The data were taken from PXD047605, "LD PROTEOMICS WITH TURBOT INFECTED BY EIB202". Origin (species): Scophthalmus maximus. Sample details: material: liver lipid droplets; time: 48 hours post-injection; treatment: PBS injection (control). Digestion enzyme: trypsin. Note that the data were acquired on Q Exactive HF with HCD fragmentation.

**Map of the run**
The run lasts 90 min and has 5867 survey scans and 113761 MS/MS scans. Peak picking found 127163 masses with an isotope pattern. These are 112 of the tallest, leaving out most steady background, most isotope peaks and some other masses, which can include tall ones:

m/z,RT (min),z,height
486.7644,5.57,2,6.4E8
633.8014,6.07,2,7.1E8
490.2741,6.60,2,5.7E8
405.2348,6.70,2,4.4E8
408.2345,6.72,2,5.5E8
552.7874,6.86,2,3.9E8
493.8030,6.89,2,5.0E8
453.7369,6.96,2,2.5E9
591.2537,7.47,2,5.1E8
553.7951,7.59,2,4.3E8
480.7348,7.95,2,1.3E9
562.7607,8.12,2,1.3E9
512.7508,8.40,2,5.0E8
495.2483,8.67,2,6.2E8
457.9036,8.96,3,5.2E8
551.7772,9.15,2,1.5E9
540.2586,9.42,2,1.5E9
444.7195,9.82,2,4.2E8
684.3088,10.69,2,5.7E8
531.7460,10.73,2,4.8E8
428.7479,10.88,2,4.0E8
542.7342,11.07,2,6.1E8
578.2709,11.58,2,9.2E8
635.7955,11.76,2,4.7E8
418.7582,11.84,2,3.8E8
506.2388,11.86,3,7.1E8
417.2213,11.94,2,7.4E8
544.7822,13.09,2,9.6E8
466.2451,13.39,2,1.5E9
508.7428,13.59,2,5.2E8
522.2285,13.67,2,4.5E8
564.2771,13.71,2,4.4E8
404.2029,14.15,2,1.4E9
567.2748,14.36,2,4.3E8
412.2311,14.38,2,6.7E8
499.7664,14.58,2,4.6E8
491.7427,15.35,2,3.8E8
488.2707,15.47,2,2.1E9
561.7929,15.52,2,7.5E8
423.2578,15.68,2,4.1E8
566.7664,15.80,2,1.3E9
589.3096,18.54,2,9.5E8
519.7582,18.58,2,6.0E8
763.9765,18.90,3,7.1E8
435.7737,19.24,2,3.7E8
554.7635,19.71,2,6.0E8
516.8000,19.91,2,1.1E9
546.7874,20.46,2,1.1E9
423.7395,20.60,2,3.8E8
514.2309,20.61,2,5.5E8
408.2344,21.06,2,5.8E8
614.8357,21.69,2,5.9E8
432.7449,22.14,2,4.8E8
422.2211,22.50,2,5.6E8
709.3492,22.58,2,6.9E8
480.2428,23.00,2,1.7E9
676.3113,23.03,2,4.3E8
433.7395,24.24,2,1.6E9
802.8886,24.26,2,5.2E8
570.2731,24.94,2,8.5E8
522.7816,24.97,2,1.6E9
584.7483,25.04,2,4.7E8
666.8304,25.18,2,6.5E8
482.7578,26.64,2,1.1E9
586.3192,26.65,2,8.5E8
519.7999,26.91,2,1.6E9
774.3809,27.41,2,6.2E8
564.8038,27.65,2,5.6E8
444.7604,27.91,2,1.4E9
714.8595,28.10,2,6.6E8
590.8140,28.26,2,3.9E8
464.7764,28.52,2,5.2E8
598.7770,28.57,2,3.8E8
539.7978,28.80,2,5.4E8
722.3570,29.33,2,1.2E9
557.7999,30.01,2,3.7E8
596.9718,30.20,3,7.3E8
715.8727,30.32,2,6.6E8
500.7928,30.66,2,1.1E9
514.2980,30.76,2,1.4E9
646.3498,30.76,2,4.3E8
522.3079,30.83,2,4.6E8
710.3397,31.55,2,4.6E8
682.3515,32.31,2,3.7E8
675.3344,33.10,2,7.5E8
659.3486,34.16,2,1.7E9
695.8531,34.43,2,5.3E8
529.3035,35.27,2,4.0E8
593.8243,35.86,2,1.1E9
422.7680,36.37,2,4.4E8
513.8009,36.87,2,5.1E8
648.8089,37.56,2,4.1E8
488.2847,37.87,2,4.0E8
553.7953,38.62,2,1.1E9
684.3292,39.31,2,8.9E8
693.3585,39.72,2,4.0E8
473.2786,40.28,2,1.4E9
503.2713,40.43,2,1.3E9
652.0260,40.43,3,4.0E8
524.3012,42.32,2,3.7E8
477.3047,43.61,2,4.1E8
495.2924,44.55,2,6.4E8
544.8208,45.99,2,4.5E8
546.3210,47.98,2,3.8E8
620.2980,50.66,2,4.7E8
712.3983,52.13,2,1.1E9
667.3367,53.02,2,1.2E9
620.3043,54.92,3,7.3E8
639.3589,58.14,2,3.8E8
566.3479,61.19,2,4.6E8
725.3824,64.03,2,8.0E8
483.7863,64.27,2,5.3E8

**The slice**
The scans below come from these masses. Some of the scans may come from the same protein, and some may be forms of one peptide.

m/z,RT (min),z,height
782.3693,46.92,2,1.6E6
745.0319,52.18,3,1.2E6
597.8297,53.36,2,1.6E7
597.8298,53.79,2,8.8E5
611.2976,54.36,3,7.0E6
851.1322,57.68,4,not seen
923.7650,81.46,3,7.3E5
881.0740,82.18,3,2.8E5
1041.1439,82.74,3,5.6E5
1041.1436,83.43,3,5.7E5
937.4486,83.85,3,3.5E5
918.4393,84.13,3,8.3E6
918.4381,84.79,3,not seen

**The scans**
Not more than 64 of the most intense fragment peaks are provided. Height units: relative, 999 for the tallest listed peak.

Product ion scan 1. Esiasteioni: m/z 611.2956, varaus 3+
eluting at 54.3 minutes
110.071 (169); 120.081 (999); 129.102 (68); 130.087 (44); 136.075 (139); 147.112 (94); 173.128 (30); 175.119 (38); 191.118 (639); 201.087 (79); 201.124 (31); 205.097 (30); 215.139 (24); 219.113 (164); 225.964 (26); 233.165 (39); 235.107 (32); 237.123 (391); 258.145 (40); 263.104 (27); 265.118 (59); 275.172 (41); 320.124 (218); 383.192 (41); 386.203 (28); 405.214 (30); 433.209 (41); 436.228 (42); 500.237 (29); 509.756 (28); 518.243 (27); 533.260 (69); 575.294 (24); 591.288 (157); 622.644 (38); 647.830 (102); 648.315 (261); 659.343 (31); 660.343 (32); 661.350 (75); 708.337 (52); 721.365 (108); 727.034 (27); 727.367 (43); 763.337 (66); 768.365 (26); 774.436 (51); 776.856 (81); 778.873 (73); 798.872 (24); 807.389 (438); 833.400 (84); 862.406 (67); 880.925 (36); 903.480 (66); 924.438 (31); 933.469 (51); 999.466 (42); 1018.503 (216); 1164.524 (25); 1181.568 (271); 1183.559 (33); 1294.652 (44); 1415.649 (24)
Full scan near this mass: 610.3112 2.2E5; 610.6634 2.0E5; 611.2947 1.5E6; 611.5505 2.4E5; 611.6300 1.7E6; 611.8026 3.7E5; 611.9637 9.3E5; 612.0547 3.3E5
Leading candidate: AFGDFLYDEIKEEQK - firm, 99%
Annotation: 120.081: Imm-F | 129.102: y1-H2O | 130.087: y1-NH3 | 136.075: Imm-Y | 147.112: y1 | 191.118: a2 | 205.097: internal FG | 219.113: b2 | 235.107: internal DF-CO | 258.145: y2-NH3 | 263.104: internal DF | 275.172: y2 | 320.124: internal FGD | 386.203: y3-H2O | 433.209: internal GDFL | 509.756: y8 2+ | 533.260: y4 | 591.288: y9 2+ | 647.830: y10 2+ | 661.350: y5 | 721.365: y11 2+ | 774.436: y6 | 778.873: y12 2+ | 798.872: y13-NH3 2+ | 807.389: y13 2+ | 880.925: y14 2+ | 903.480: y7 | 1018.503: y8 | 1181.568: y9 | 1294.652: y10

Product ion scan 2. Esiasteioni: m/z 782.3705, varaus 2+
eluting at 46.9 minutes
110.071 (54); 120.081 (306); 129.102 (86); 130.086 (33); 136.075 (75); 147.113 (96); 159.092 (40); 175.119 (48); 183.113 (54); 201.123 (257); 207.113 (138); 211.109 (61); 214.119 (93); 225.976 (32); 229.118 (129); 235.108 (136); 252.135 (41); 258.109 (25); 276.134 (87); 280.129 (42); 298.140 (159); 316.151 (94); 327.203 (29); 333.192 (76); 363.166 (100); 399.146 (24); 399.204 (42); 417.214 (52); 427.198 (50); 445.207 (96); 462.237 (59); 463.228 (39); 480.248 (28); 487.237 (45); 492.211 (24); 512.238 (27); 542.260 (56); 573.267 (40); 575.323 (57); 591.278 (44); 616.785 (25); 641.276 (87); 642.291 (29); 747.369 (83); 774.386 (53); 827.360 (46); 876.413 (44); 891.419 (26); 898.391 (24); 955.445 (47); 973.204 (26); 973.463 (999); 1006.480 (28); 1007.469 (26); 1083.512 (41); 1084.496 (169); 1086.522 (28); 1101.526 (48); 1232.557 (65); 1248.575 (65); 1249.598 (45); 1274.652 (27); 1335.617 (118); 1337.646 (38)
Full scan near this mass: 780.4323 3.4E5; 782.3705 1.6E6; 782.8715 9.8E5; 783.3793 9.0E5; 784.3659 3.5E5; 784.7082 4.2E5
Leading candidate: EVSFQPEGDLEWK - firm, 99%
Annotation: 120.081: Imm-F | 129.102: y1-H2O | 130.086: y1-NH3 | 147.113: y1 | 159.092: Imm-W | 201.123: a2 | 207.113: internal SF-CO | 211.109: b2-H2O | 229.118: b2 | 235.108: internal SF | 276.134: internal FQ | 298.140: b3-H2O | 316.151: b3 | 333.192: y2 | 363.166: internal SFQ | 445.207: b4-H2O | 462.237: y3 | 463.228: b4 | 487.237: y8 2+ | 512.238: internal PEGDL | 542.260: y9-H2O 2+ | 573.267: b5-H2O | 575.323: y4 | 591.278: b5 | 641.276: internal PEGDLE | 747.369: y6 | 876.413: y7 | 955.445: y8-H2O | 973.463: y8 | 1083.512: y9-H2O | 1084.496: b10-H2O | 1101.526: y9 | 1248.575: y10 | 1335.617: y11

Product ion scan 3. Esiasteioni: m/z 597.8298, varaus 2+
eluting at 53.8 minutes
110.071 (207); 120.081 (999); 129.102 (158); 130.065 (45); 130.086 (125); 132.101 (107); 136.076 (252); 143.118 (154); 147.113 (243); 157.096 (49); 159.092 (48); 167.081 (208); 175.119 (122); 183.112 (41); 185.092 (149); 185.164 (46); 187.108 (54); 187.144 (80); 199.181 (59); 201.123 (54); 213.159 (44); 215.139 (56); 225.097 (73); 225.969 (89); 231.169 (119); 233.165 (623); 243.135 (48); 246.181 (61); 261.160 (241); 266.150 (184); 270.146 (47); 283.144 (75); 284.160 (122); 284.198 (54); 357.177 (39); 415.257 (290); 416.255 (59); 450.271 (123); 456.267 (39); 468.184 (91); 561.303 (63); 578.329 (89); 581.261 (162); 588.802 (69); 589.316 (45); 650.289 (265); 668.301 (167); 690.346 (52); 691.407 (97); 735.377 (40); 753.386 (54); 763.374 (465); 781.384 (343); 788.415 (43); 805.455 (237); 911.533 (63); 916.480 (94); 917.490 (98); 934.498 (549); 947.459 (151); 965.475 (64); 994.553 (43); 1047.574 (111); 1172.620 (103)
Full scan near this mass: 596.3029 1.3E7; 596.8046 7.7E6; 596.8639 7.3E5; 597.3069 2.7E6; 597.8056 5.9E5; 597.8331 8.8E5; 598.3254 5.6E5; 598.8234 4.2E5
Leading candidate: FLENLQGFVK - firm, 99%
Annotation: 120.081: Imm-F | 129.102: y1-H2O | 130.086: y1-NH3 | 147.113: y1 | 215.139: internal LE-CO | 233.165: a2 | 243.135: internal LE | 246.181: y2 | 261.160: b2 | 357.177: internal LEN | 450.271: y4 | 561.303: y5-NH3 | 578.329: y5 | 589.316: parent-NH3 2+ | 691.407: y6 | 805.455: y7 | 916.480: y8-H2O | 917.490: y8-H2O 13C | 934.498: y8 | 1047.574: y9

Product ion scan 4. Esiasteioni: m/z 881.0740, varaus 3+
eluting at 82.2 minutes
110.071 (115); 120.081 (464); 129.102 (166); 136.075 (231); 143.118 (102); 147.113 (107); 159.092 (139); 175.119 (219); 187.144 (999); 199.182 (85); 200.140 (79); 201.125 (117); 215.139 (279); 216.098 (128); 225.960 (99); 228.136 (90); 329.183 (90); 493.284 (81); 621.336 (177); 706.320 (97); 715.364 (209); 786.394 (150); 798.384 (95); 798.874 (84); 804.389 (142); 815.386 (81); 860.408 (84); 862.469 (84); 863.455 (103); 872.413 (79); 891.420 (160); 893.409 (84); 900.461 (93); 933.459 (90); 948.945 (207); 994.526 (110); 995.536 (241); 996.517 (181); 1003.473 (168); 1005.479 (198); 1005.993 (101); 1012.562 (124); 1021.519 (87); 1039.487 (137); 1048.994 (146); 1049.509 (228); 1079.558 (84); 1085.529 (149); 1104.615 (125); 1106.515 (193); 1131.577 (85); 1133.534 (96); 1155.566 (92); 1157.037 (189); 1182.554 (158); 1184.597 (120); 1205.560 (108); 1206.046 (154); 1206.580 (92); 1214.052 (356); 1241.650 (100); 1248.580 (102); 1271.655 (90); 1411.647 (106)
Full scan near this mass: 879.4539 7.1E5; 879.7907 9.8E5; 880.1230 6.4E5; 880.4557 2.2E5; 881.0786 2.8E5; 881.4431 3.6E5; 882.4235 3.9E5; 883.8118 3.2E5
Leading candidate: TLNTDSLDWALYDHLM(+15.99)DFLADR - good, 90%
Annotation: 110.071: Imm-H | 120.081: Imm-F | 136.075: Imm-Y | 159.092: Imm-W | 175.119: y1 | 187.144: a2 | 200.140: internal LN-CO | 201.125: internal SL | 215.139: b2 | 216.098: internal NT | 228.136: internal LN | 329.183: b3 | 621.336: y5 | 706.320: y11 2+ | 798.384: y13 2+ | 860.408: b8 | 891.420: y14 2+ | 948.945: y15 2+ | 1005.479: y16 2+ | 1048.994: y17 2+ | 1106.515: y18 2+ | 1133.534: y9 | 1157.037: y19 2+ | 1205.560: y20-NH3 2+ | 1214.052: y20 2+ | 1248.580: y10 | 1411.647: y11

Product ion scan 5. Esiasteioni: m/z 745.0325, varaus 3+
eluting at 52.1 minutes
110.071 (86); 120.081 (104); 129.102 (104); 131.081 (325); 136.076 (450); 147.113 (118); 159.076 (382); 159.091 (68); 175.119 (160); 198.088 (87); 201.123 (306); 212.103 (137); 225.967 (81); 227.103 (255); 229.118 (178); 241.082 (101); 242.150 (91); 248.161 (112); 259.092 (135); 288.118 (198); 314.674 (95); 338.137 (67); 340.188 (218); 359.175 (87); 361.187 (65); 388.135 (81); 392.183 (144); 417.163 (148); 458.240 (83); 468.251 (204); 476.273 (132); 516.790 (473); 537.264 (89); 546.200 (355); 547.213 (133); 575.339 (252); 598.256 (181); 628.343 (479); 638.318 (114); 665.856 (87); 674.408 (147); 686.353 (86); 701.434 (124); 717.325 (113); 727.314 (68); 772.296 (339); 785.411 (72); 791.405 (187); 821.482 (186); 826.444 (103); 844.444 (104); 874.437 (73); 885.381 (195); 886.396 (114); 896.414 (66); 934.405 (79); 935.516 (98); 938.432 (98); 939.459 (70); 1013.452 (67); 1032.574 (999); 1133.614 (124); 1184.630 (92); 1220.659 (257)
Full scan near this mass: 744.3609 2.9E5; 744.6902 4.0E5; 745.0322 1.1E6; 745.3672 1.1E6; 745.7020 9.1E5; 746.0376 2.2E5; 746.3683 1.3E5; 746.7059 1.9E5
Leading candidate: SAEEEPEIQSTPNFVVEVTK - firm, 99%
Annotation: 120.081: Imm-F | 129.102: y1-H2O | 131.081: a2 | 147.113: y1 | 159.076: b2 | 201.123: internal VT | 212.103: internal PN | 227.103: internal EP | 229.118: internal VE | 241.082: internal EE-H2O | 242.150: internal IQ | 248.161: y2 | 259.092: internal EE | 288.118: b3 | 340.188: internal PEI | 361.187: internal NFV | 388.135: internal EEE | 417.163: b4 | 458.240: internal PNFV | 476.273: y4 | 516.790: y9 2+ | 546.200: b5 | 575.339: y5 | 665.856: y12-H2O 2+ | 674.408: y6 | 686.353: internal PNFVVE | 772.296: b7 | 821.482: y7 | 844.444: y15 2+ | 885.381: b8 | 935.516: y8 | 1013.452: b9 | 1032.574: y9 | 1133.614: y10 | 1220.659: y11

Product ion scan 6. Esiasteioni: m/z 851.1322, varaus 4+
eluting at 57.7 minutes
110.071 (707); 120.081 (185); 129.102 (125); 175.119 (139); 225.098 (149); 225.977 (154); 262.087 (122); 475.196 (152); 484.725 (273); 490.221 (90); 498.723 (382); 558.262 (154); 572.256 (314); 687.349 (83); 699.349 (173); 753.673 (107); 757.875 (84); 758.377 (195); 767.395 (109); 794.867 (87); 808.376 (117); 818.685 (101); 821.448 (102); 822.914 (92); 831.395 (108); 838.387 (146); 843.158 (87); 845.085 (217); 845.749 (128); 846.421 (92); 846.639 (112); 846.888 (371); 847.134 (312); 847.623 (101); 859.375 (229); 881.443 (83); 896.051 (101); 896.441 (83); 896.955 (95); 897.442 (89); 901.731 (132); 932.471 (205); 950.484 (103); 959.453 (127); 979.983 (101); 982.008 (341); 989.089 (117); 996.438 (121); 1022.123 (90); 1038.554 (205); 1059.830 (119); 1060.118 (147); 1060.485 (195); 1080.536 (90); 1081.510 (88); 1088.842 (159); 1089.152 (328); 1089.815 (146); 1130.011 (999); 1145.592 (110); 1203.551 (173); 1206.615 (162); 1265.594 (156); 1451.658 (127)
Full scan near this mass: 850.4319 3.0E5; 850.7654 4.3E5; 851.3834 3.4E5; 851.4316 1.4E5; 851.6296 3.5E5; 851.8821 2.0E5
Leading candidate: HSLVFDC(+57.02)HFPEDEISHGEGEEESDIFAIR - firm, 99%
Annotation: 110.071: Imm-H | 120.081: Imm-F | 175.119: y1 | 225.098: b2 | 498.723: b8 2+ | 572.256: b9 2+ | 699.349: b6 | 753.673: y20 3+ | 794.867: y14 2+ | 821.448: y7 | 838.387: y15 2+ | 846.639: parent-H2O 4+ | 846.888: parent-NH3 4+ | 847.134: parent-NH3 4+ 13C | 859.375: b7 | 901.731: y23 3+ | 932.471: y8-H2O | 950.484: y8 | 959.453: y17 2+ | 989.089: y25 3+ | 996.438: b8 | 1022.123: y26 3+ | 1130.011: y20 2+ | 1203.551: y21 2+ | 1265.594: y11 | 1451.658: y13

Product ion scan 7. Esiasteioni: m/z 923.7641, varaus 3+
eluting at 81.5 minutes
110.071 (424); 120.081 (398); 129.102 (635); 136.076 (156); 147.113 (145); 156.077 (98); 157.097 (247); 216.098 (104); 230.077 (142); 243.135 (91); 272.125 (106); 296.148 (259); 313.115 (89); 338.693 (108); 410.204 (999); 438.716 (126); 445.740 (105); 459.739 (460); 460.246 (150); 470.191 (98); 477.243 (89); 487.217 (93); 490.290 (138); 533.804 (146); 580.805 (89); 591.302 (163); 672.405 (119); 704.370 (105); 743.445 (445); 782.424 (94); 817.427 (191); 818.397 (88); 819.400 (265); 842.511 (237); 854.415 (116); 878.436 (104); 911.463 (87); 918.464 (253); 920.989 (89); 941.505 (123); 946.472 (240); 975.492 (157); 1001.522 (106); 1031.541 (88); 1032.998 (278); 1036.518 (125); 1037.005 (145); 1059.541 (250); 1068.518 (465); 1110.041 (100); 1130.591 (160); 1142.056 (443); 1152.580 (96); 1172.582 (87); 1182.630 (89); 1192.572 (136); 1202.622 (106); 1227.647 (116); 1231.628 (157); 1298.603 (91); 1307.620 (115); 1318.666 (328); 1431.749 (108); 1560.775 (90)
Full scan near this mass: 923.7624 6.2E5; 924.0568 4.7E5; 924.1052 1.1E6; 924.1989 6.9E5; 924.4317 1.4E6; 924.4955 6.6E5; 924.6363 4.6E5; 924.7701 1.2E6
Leading candidate: GVDNTFADELM(+15.99)ELSTAIEHQEYIK - good, 90%
Annotation: 110.071: Imm-H | 120.081: Imm-F | 129.102: a2 | 136.076: Imm-Y | 147.113: y1 | 157.097: b2 | 216.098: internal NT | 230.077: internal DN | 243.135: internal EL | 272.125: b3 | 470.191: b5-NH3 | 487.217: b5 | 817.427: y6 | 854.415: y14 2+ | 946.472: y7 | 975.492: y16 2+ | 1032.998: y17 2+ | 1036.518: y18-CH4SO 2+ | 1059.541: y8 | 1068.518: y18 2+ | 1130.591: y9 | 1142.056: y19 2+ | 1192.572: y20 2+ | 1231.628: y10 | 1298.603: y22-NH3 2+ | 1318.666: y11 | 1431.749: y12 | 1560.775: y13

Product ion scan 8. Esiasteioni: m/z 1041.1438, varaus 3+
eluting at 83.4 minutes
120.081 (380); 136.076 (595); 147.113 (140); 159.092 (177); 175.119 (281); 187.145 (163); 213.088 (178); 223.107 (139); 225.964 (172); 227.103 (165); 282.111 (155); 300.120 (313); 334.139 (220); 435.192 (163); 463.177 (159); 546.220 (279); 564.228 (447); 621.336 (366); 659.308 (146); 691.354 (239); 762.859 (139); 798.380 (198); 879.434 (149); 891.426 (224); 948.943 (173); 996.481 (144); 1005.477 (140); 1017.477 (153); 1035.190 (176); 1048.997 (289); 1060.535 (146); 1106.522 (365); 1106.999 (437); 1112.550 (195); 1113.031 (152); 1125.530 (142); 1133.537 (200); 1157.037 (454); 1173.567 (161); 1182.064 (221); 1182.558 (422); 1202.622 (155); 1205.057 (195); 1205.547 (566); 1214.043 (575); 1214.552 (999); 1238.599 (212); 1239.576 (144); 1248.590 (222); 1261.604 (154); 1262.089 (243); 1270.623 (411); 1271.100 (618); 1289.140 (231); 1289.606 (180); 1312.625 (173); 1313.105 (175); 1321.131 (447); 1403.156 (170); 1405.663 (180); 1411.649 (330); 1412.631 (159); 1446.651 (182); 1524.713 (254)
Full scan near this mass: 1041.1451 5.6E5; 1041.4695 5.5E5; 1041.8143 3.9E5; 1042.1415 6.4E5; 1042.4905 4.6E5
Compared with scan 4, the neutral mass is about 480.21 Da heavier. Shared peaks include scan 4's y13 2+, y14 2+, y15 2+, y16 2+, y17 2+, y18 2+, y19 2+ and y20 2+.
Leading candidate: ETSYTLNTDSLDWALYDHLM(+15.99)DFLADR - firm, 99%
Annotation: 120.081: Imm-F | 136.076: Imm-Y | 159.092: Imm-W | 175.119: y1 | 213.088: b2-H2O | 300.120: b3-H2O | 463.177: b4-H2O | 564.228: b5-H2O | 621.336: y5 | 762.859: y12 2+ | 798.380: y13 2+ | 891.426: y14 2+ | 948.943: y15 2+ | 996.481: y8 | 1005.477: y16 2+ | 1048.997: y17 2+ | 1106.522: y18 2+ | 1133.537: y9 | 1157.037: y19 2+ | 1205.057: y20-H2O 2+ | 1205.547: y20-NH3 2+ | 1214.043: y20 2+ | 1214.552: y20 2+ 13C | 1248.590: y10 | 1261.604: y21-H2O 2+ | 1262.089: y21-NH3 2+ | 1312.625: y22-NH3 2+ | 1321.131: y22 2+ | 1411.649: y11 | 1524.713: y12

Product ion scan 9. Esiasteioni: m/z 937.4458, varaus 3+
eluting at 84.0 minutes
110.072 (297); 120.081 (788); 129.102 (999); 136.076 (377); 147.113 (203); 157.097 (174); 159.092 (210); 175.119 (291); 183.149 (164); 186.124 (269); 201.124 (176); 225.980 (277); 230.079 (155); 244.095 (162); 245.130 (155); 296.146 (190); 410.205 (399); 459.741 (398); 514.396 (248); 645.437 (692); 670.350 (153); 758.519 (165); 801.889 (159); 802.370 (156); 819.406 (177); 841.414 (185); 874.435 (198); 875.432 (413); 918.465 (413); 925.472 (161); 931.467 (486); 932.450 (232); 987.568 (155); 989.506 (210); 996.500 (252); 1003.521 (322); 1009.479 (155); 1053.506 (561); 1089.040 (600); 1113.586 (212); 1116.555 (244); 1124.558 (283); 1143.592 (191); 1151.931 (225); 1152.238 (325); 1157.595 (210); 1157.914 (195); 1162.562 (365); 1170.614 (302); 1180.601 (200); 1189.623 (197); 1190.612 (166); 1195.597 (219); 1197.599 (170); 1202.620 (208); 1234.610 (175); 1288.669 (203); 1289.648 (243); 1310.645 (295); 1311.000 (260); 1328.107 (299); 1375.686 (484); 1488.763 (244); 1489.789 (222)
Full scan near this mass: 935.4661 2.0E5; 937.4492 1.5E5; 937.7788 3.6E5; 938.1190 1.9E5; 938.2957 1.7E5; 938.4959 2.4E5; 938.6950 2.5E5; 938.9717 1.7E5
Leading candidate: GVDNTFADELMELSTAIEH(+57.02)QEYIK - speculative, 30%; GVDNTFADELMELSTAIEHQE(+57.02)YIK - speculative, 5%; anything else - fair, 65%
Same sequence; the site is what is uncertain.
Annotation for the leading candidate: 110.072: Imm-H | 120.081: Imm-F | 129.102: a2 | 136.076: Imm-Y | 147.113: y1 | 157.097: b2 | 874.435: y6 | 931.467: y15 2+ | 1053.506: y17 2+ | 1089.040: y18 2+ | 1116.555: y8 | 1162.562: y19 2+ | 1288.669: y10 | 1375.686: y11 | 1488.763: y12

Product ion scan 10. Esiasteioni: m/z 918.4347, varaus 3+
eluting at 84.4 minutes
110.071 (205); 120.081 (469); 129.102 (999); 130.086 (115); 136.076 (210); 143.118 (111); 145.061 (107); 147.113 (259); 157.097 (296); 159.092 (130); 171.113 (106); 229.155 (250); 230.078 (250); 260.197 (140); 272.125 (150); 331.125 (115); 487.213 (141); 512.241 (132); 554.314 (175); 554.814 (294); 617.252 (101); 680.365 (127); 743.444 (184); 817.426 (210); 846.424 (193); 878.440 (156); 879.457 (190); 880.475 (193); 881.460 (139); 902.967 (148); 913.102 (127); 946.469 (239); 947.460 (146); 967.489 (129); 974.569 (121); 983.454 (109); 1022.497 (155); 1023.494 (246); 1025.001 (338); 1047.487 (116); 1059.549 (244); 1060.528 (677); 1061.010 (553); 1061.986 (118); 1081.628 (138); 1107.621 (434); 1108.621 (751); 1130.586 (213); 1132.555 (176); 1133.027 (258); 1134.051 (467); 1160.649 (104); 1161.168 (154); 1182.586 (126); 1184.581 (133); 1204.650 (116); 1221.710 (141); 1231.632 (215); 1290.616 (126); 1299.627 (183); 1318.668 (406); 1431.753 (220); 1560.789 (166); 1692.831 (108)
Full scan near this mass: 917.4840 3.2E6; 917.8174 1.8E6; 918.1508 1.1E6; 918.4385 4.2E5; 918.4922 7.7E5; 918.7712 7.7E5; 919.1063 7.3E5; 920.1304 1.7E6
Against scan 7, this peptide measures about 15.99 Da lighter. The peaks in common include scan 7's y6, y7, y8, y9, y10, y11, y12 and y13. Shifted by that mass, divided by the ion's charge: that scan's y14 2+ to 846.424, y16 2+ to 967.489, y17 2+ to 1025.001, y18 2+ to 1060.528, y19 2+ to 1134.051.
Leading candidate: GVDNTFADELMELSTAIEHQEYIK - firm, 99%
Annotation: 110.071: Imm-H | 120.081: Imm-F | 129.102: a2 | 130.086: y1-NH3 | 136.076: Imm-Y | 147.113: y1 | 157.097: b2 | 230.078: internal DN | 260.197: y2 | 272.125: b3 | 331.125: internal DNT | 487.213: b5 | 617.252: b6-NH3 | 680.365: y5 | 817.426: y6 | 846.424: y14 2+ | 902.967: y15 2+ | 946.469: y7 | 967.489: y16 2+ | 1025.001: y17 2+ | 1059.549: y8 | 1060.528: y18 2+ | 1130.586: y9 | 1134.051: y19 2+ | 1184.581: y20 2+ | 1231.632: y10 | 1290.616: y22-NH3 2+ | 1318.668: y11 | 1431.753: y12 | 1560.789: y13

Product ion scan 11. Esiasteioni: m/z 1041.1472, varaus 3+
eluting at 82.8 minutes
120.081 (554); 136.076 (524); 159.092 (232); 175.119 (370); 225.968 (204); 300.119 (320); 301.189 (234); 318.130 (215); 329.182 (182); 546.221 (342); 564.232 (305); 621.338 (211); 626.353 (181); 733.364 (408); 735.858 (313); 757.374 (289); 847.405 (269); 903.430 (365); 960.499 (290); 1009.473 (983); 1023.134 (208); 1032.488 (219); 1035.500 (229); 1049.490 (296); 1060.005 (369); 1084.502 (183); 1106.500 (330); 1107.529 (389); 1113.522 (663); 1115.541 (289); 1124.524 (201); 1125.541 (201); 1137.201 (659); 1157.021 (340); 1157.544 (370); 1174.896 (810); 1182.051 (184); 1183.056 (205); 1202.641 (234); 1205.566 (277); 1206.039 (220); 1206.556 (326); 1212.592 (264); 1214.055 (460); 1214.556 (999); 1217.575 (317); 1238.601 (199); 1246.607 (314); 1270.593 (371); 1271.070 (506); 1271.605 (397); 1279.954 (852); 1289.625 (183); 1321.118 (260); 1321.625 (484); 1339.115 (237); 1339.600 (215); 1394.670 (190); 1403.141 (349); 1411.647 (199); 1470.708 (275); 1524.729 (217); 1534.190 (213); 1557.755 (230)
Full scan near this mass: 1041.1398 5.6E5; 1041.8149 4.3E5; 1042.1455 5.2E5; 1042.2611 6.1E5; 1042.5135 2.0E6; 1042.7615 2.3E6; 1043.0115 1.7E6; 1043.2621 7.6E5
Same precursor as scan 8. Shared peaks include that scan's y1, y5, y11, y12, y18 2+, y19 2+, y20 2+ and y22 2+.
Leading candidate: ETSYTLNTDSLDWALYDHLM(+15.99)DFLADR - good, 90%
Annotation: 120.081: Imm-F | 136.076: Imm-Y | 159.092: Imm-W | 175.119: y1 | 300.119: b3-H2O | 318.130: b3 | 329.182: internal TLN | 564.232: b5-H2O | 621.338: y5 | 1106.500: y18 2+ | 1115.541: y9-H2O | 1157.021: y19 2+ | 1182.051: y20-CH4SO 2+ | 1214.055: y20 2+ | 1214.556: y20 2+ 13C | 1238.601: y21-CH4SO 2+ | 1270.593: y21 2+ | 1321.118: y22 2+ | 1321.625: y22 2+ 13C | 1411.647: y11 | 1524.729: y12

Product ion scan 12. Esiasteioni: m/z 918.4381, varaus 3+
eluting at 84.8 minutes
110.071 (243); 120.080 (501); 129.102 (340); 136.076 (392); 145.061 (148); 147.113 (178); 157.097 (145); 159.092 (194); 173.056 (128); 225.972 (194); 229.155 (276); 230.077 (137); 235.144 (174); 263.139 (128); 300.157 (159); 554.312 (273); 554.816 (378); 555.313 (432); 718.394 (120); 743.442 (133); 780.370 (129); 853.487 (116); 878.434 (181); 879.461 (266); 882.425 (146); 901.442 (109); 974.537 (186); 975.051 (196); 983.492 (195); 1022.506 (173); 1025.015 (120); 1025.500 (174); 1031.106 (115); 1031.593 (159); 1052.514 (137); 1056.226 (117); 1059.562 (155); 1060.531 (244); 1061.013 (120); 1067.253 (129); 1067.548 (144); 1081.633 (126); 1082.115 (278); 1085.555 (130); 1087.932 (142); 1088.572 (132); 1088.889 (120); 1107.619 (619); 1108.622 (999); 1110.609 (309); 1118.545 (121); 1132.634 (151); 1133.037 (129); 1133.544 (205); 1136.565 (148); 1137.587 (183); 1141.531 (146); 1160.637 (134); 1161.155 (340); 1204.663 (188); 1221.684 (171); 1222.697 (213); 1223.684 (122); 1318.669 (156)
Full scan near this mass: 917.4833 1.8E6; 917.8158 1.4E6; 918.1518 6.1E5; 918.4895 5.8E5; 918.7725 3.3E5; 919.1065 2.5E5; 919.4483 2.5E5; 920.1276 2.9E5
The same precursor as scan 10 and at about the same time. Shared peaks include that scan's b2, y1, y8, y11, y17 2+ and y18 2+.
Leading candidate: GVDNTFADELMELSTAIEHQEYIK - good, 90%
Annotation: 110.071: Imm-H | 120.080: Imm-F | 129.102: a2 | 136.076: Imm-Y | 147.113: y1 | 157.097: b2 | 1025.015: y17 2+ | 1059.562: y8 | 1060.531: y18 2+ | 1318.669: y11

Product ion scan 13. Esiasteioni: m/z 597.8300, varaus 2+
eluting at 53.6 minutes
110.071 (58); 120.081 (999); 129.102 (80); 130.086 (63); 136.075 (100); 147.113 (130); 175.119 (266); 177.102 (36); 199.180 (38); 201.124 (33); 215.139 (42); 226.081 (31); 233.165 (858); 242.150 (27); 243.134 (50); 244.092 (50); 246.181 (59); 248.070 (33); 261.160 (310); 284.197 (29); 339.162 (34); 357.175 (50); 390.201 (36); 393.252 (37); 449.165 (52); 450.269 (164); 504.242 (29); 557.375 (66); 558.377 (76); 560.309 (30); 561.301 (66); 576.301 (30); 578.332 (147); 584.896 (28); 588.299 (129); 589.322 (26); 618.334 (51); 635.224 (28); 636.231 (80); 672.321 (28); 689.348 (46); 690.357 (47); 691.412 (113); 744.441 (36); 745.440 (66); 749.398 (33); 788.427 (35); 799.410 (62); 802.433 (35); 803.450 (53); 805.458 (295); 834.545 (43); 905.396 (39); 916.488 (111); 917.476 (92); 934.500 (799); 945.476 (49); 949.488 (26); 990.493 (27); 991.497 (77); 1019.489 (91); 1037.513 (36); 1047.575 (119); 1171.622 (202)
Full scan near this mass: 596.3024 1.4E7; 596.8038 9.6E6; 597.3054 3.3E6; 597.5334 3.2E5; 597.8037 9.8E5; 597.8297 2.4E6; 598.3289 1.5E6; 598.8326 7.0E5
The same precursor as scan 3 and at about the same time. Shared peaks include that scan's y1, y2, y4, y5, y6, y7, y8 and y9.
Leading candidate: FLENLQGFVK - firm, 99%
Annotation: 120.081: Imm-F | 129.102: y1-H2O | 130.086: y1-NH3 | 147.113: y1 | 215.139: internal LE-CO | 226.081: internal EN-H2O | 233.165: a2 | 242.150: internal LQ | 243.134: internal LE | 244.092: internal EN | 246.181: y2 | 261.160: b2 | 357.175: internal LEN | 390.201: b3 | 393.252: y3 | 450.269: y4 | 504.242: b4 | 561.301: y5-NH3 | 578.332: y5 | 589.322: parent-NH3 2+ | 691.412: y6 | 788.427: y7-NH3 | 805.458: y7 | 916.488: y8-H2O | 917.476: y8-NH3 | 934.500: y8 | 949.488: b8 | 1047.575: y9

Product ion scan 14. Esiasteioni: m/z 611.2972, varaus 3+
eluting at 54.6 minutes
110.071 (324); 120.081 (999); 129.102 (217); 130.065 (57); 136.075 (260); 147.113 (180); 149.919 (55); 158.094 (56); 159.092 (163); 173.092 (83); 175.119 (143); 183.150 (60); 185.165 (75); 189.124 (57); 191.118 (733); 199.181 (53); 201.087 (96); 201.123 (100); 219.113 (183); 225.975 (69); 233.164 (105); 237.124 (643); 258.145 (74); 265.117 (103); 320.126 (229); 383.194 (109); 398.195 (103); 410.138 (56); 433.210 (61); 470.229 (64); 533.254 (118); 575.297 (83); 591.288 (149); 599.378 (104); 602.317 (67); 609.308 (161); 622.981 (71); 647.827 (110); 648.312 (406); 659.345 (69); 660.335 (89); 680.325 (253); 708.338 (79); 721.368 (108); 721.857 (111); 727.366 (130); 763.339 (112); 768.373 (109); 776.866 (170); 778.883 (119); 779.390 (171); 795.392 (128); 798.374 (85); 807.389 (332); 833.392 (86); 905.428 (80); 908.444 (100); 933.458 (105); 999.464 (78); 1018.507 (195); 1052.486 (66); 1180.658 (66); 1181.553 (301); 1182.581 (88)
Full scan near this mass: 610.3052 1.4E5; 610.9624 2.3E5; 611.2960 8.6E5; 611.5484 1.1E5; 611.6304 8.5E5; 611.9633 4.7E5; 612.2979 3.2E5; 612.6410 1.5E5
The same precursor as scan 1 and at about the same time. Recurring here: scan 1's y4, y8, y9, y9 2+, y10 2+, y11 2+, y12 2+ and y13 2+.
Leading candidate: AFGDFLYDEIKEEQK - firm, 99%
Annotation: 120.081: Imm-F | 129.102: y1-H2O | 136.075: Imm-Y | 147.113: y1 | 191.118: a2 | 219.113: b2 | 258.145: y2-NH3 | 320.126: internal FGD | 433.210: internal GDFL | 533.254: y4 | 591.288: y9 2+ | 647.827: y10 2+ | 721.368: y11 2+ | 778.883: y12 2+ | 779.390: y12 2+ 13C | 798.374: y13-H2O 2+ | 807.389: y13 2+ | 1018.507: y8 | 1181.553: y9

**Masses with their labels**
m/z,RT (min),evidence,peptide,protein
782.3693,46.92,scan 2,EVSFQPEGDLEWK,c1qbp
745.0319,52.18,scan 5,SAEEEPEIQSTPNFVVEVTK,c1qbp
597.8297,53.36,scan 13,FLENLQGFVK,c1qbp
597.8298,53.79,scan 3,FLENLQGFVK,c1qbp
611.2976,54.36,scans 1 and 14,AFGDFLYDEIKEEQK,c1qbp
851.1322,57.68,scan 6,HSLVFDC(+57.02)HFPEDEISHGEGEEESDIFAIR,c1qbp
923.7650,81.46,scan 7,GVDNTFADELM(+15.99)ELSTAIEHQEYIK,c1qbp
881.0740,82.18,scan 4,TLNTDSLDWALYDHLM(+15.99)DFLADR,c1qbp
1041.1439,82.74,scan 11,ETSYTLNTDSLDWALYDHLM(+15.99)DFLADR,c1qbp
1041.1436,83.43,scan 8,ETSYTLNTDSLDWALYDHLM(+15.99)DFLADR,c1qbp
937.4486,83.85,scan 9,GVDNTFADELMELSTAIEH(+57.02)QEYIK (only a guess),"c1qbp, if the peptide is right"
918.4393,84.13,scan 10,GVDNTFADELMELSTAIEHQEYIK,c1qbp
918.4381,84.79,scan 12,GVDNTFADELMELSTAIEHQEYIK,c1qbp

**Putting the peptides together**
- Scans 1, 2, 3, 4, 5, 6, 7, 8, 10, 11, 12, 13 and 14: 8 peptides of Complement component 1 Q subcomponent-binding protein, mitochondrial (c1qbp, A0A2U9B913). These scans cover residues 88-102, 161-180 and 185-286 of its 288 residues. Scan 9 may belong here too.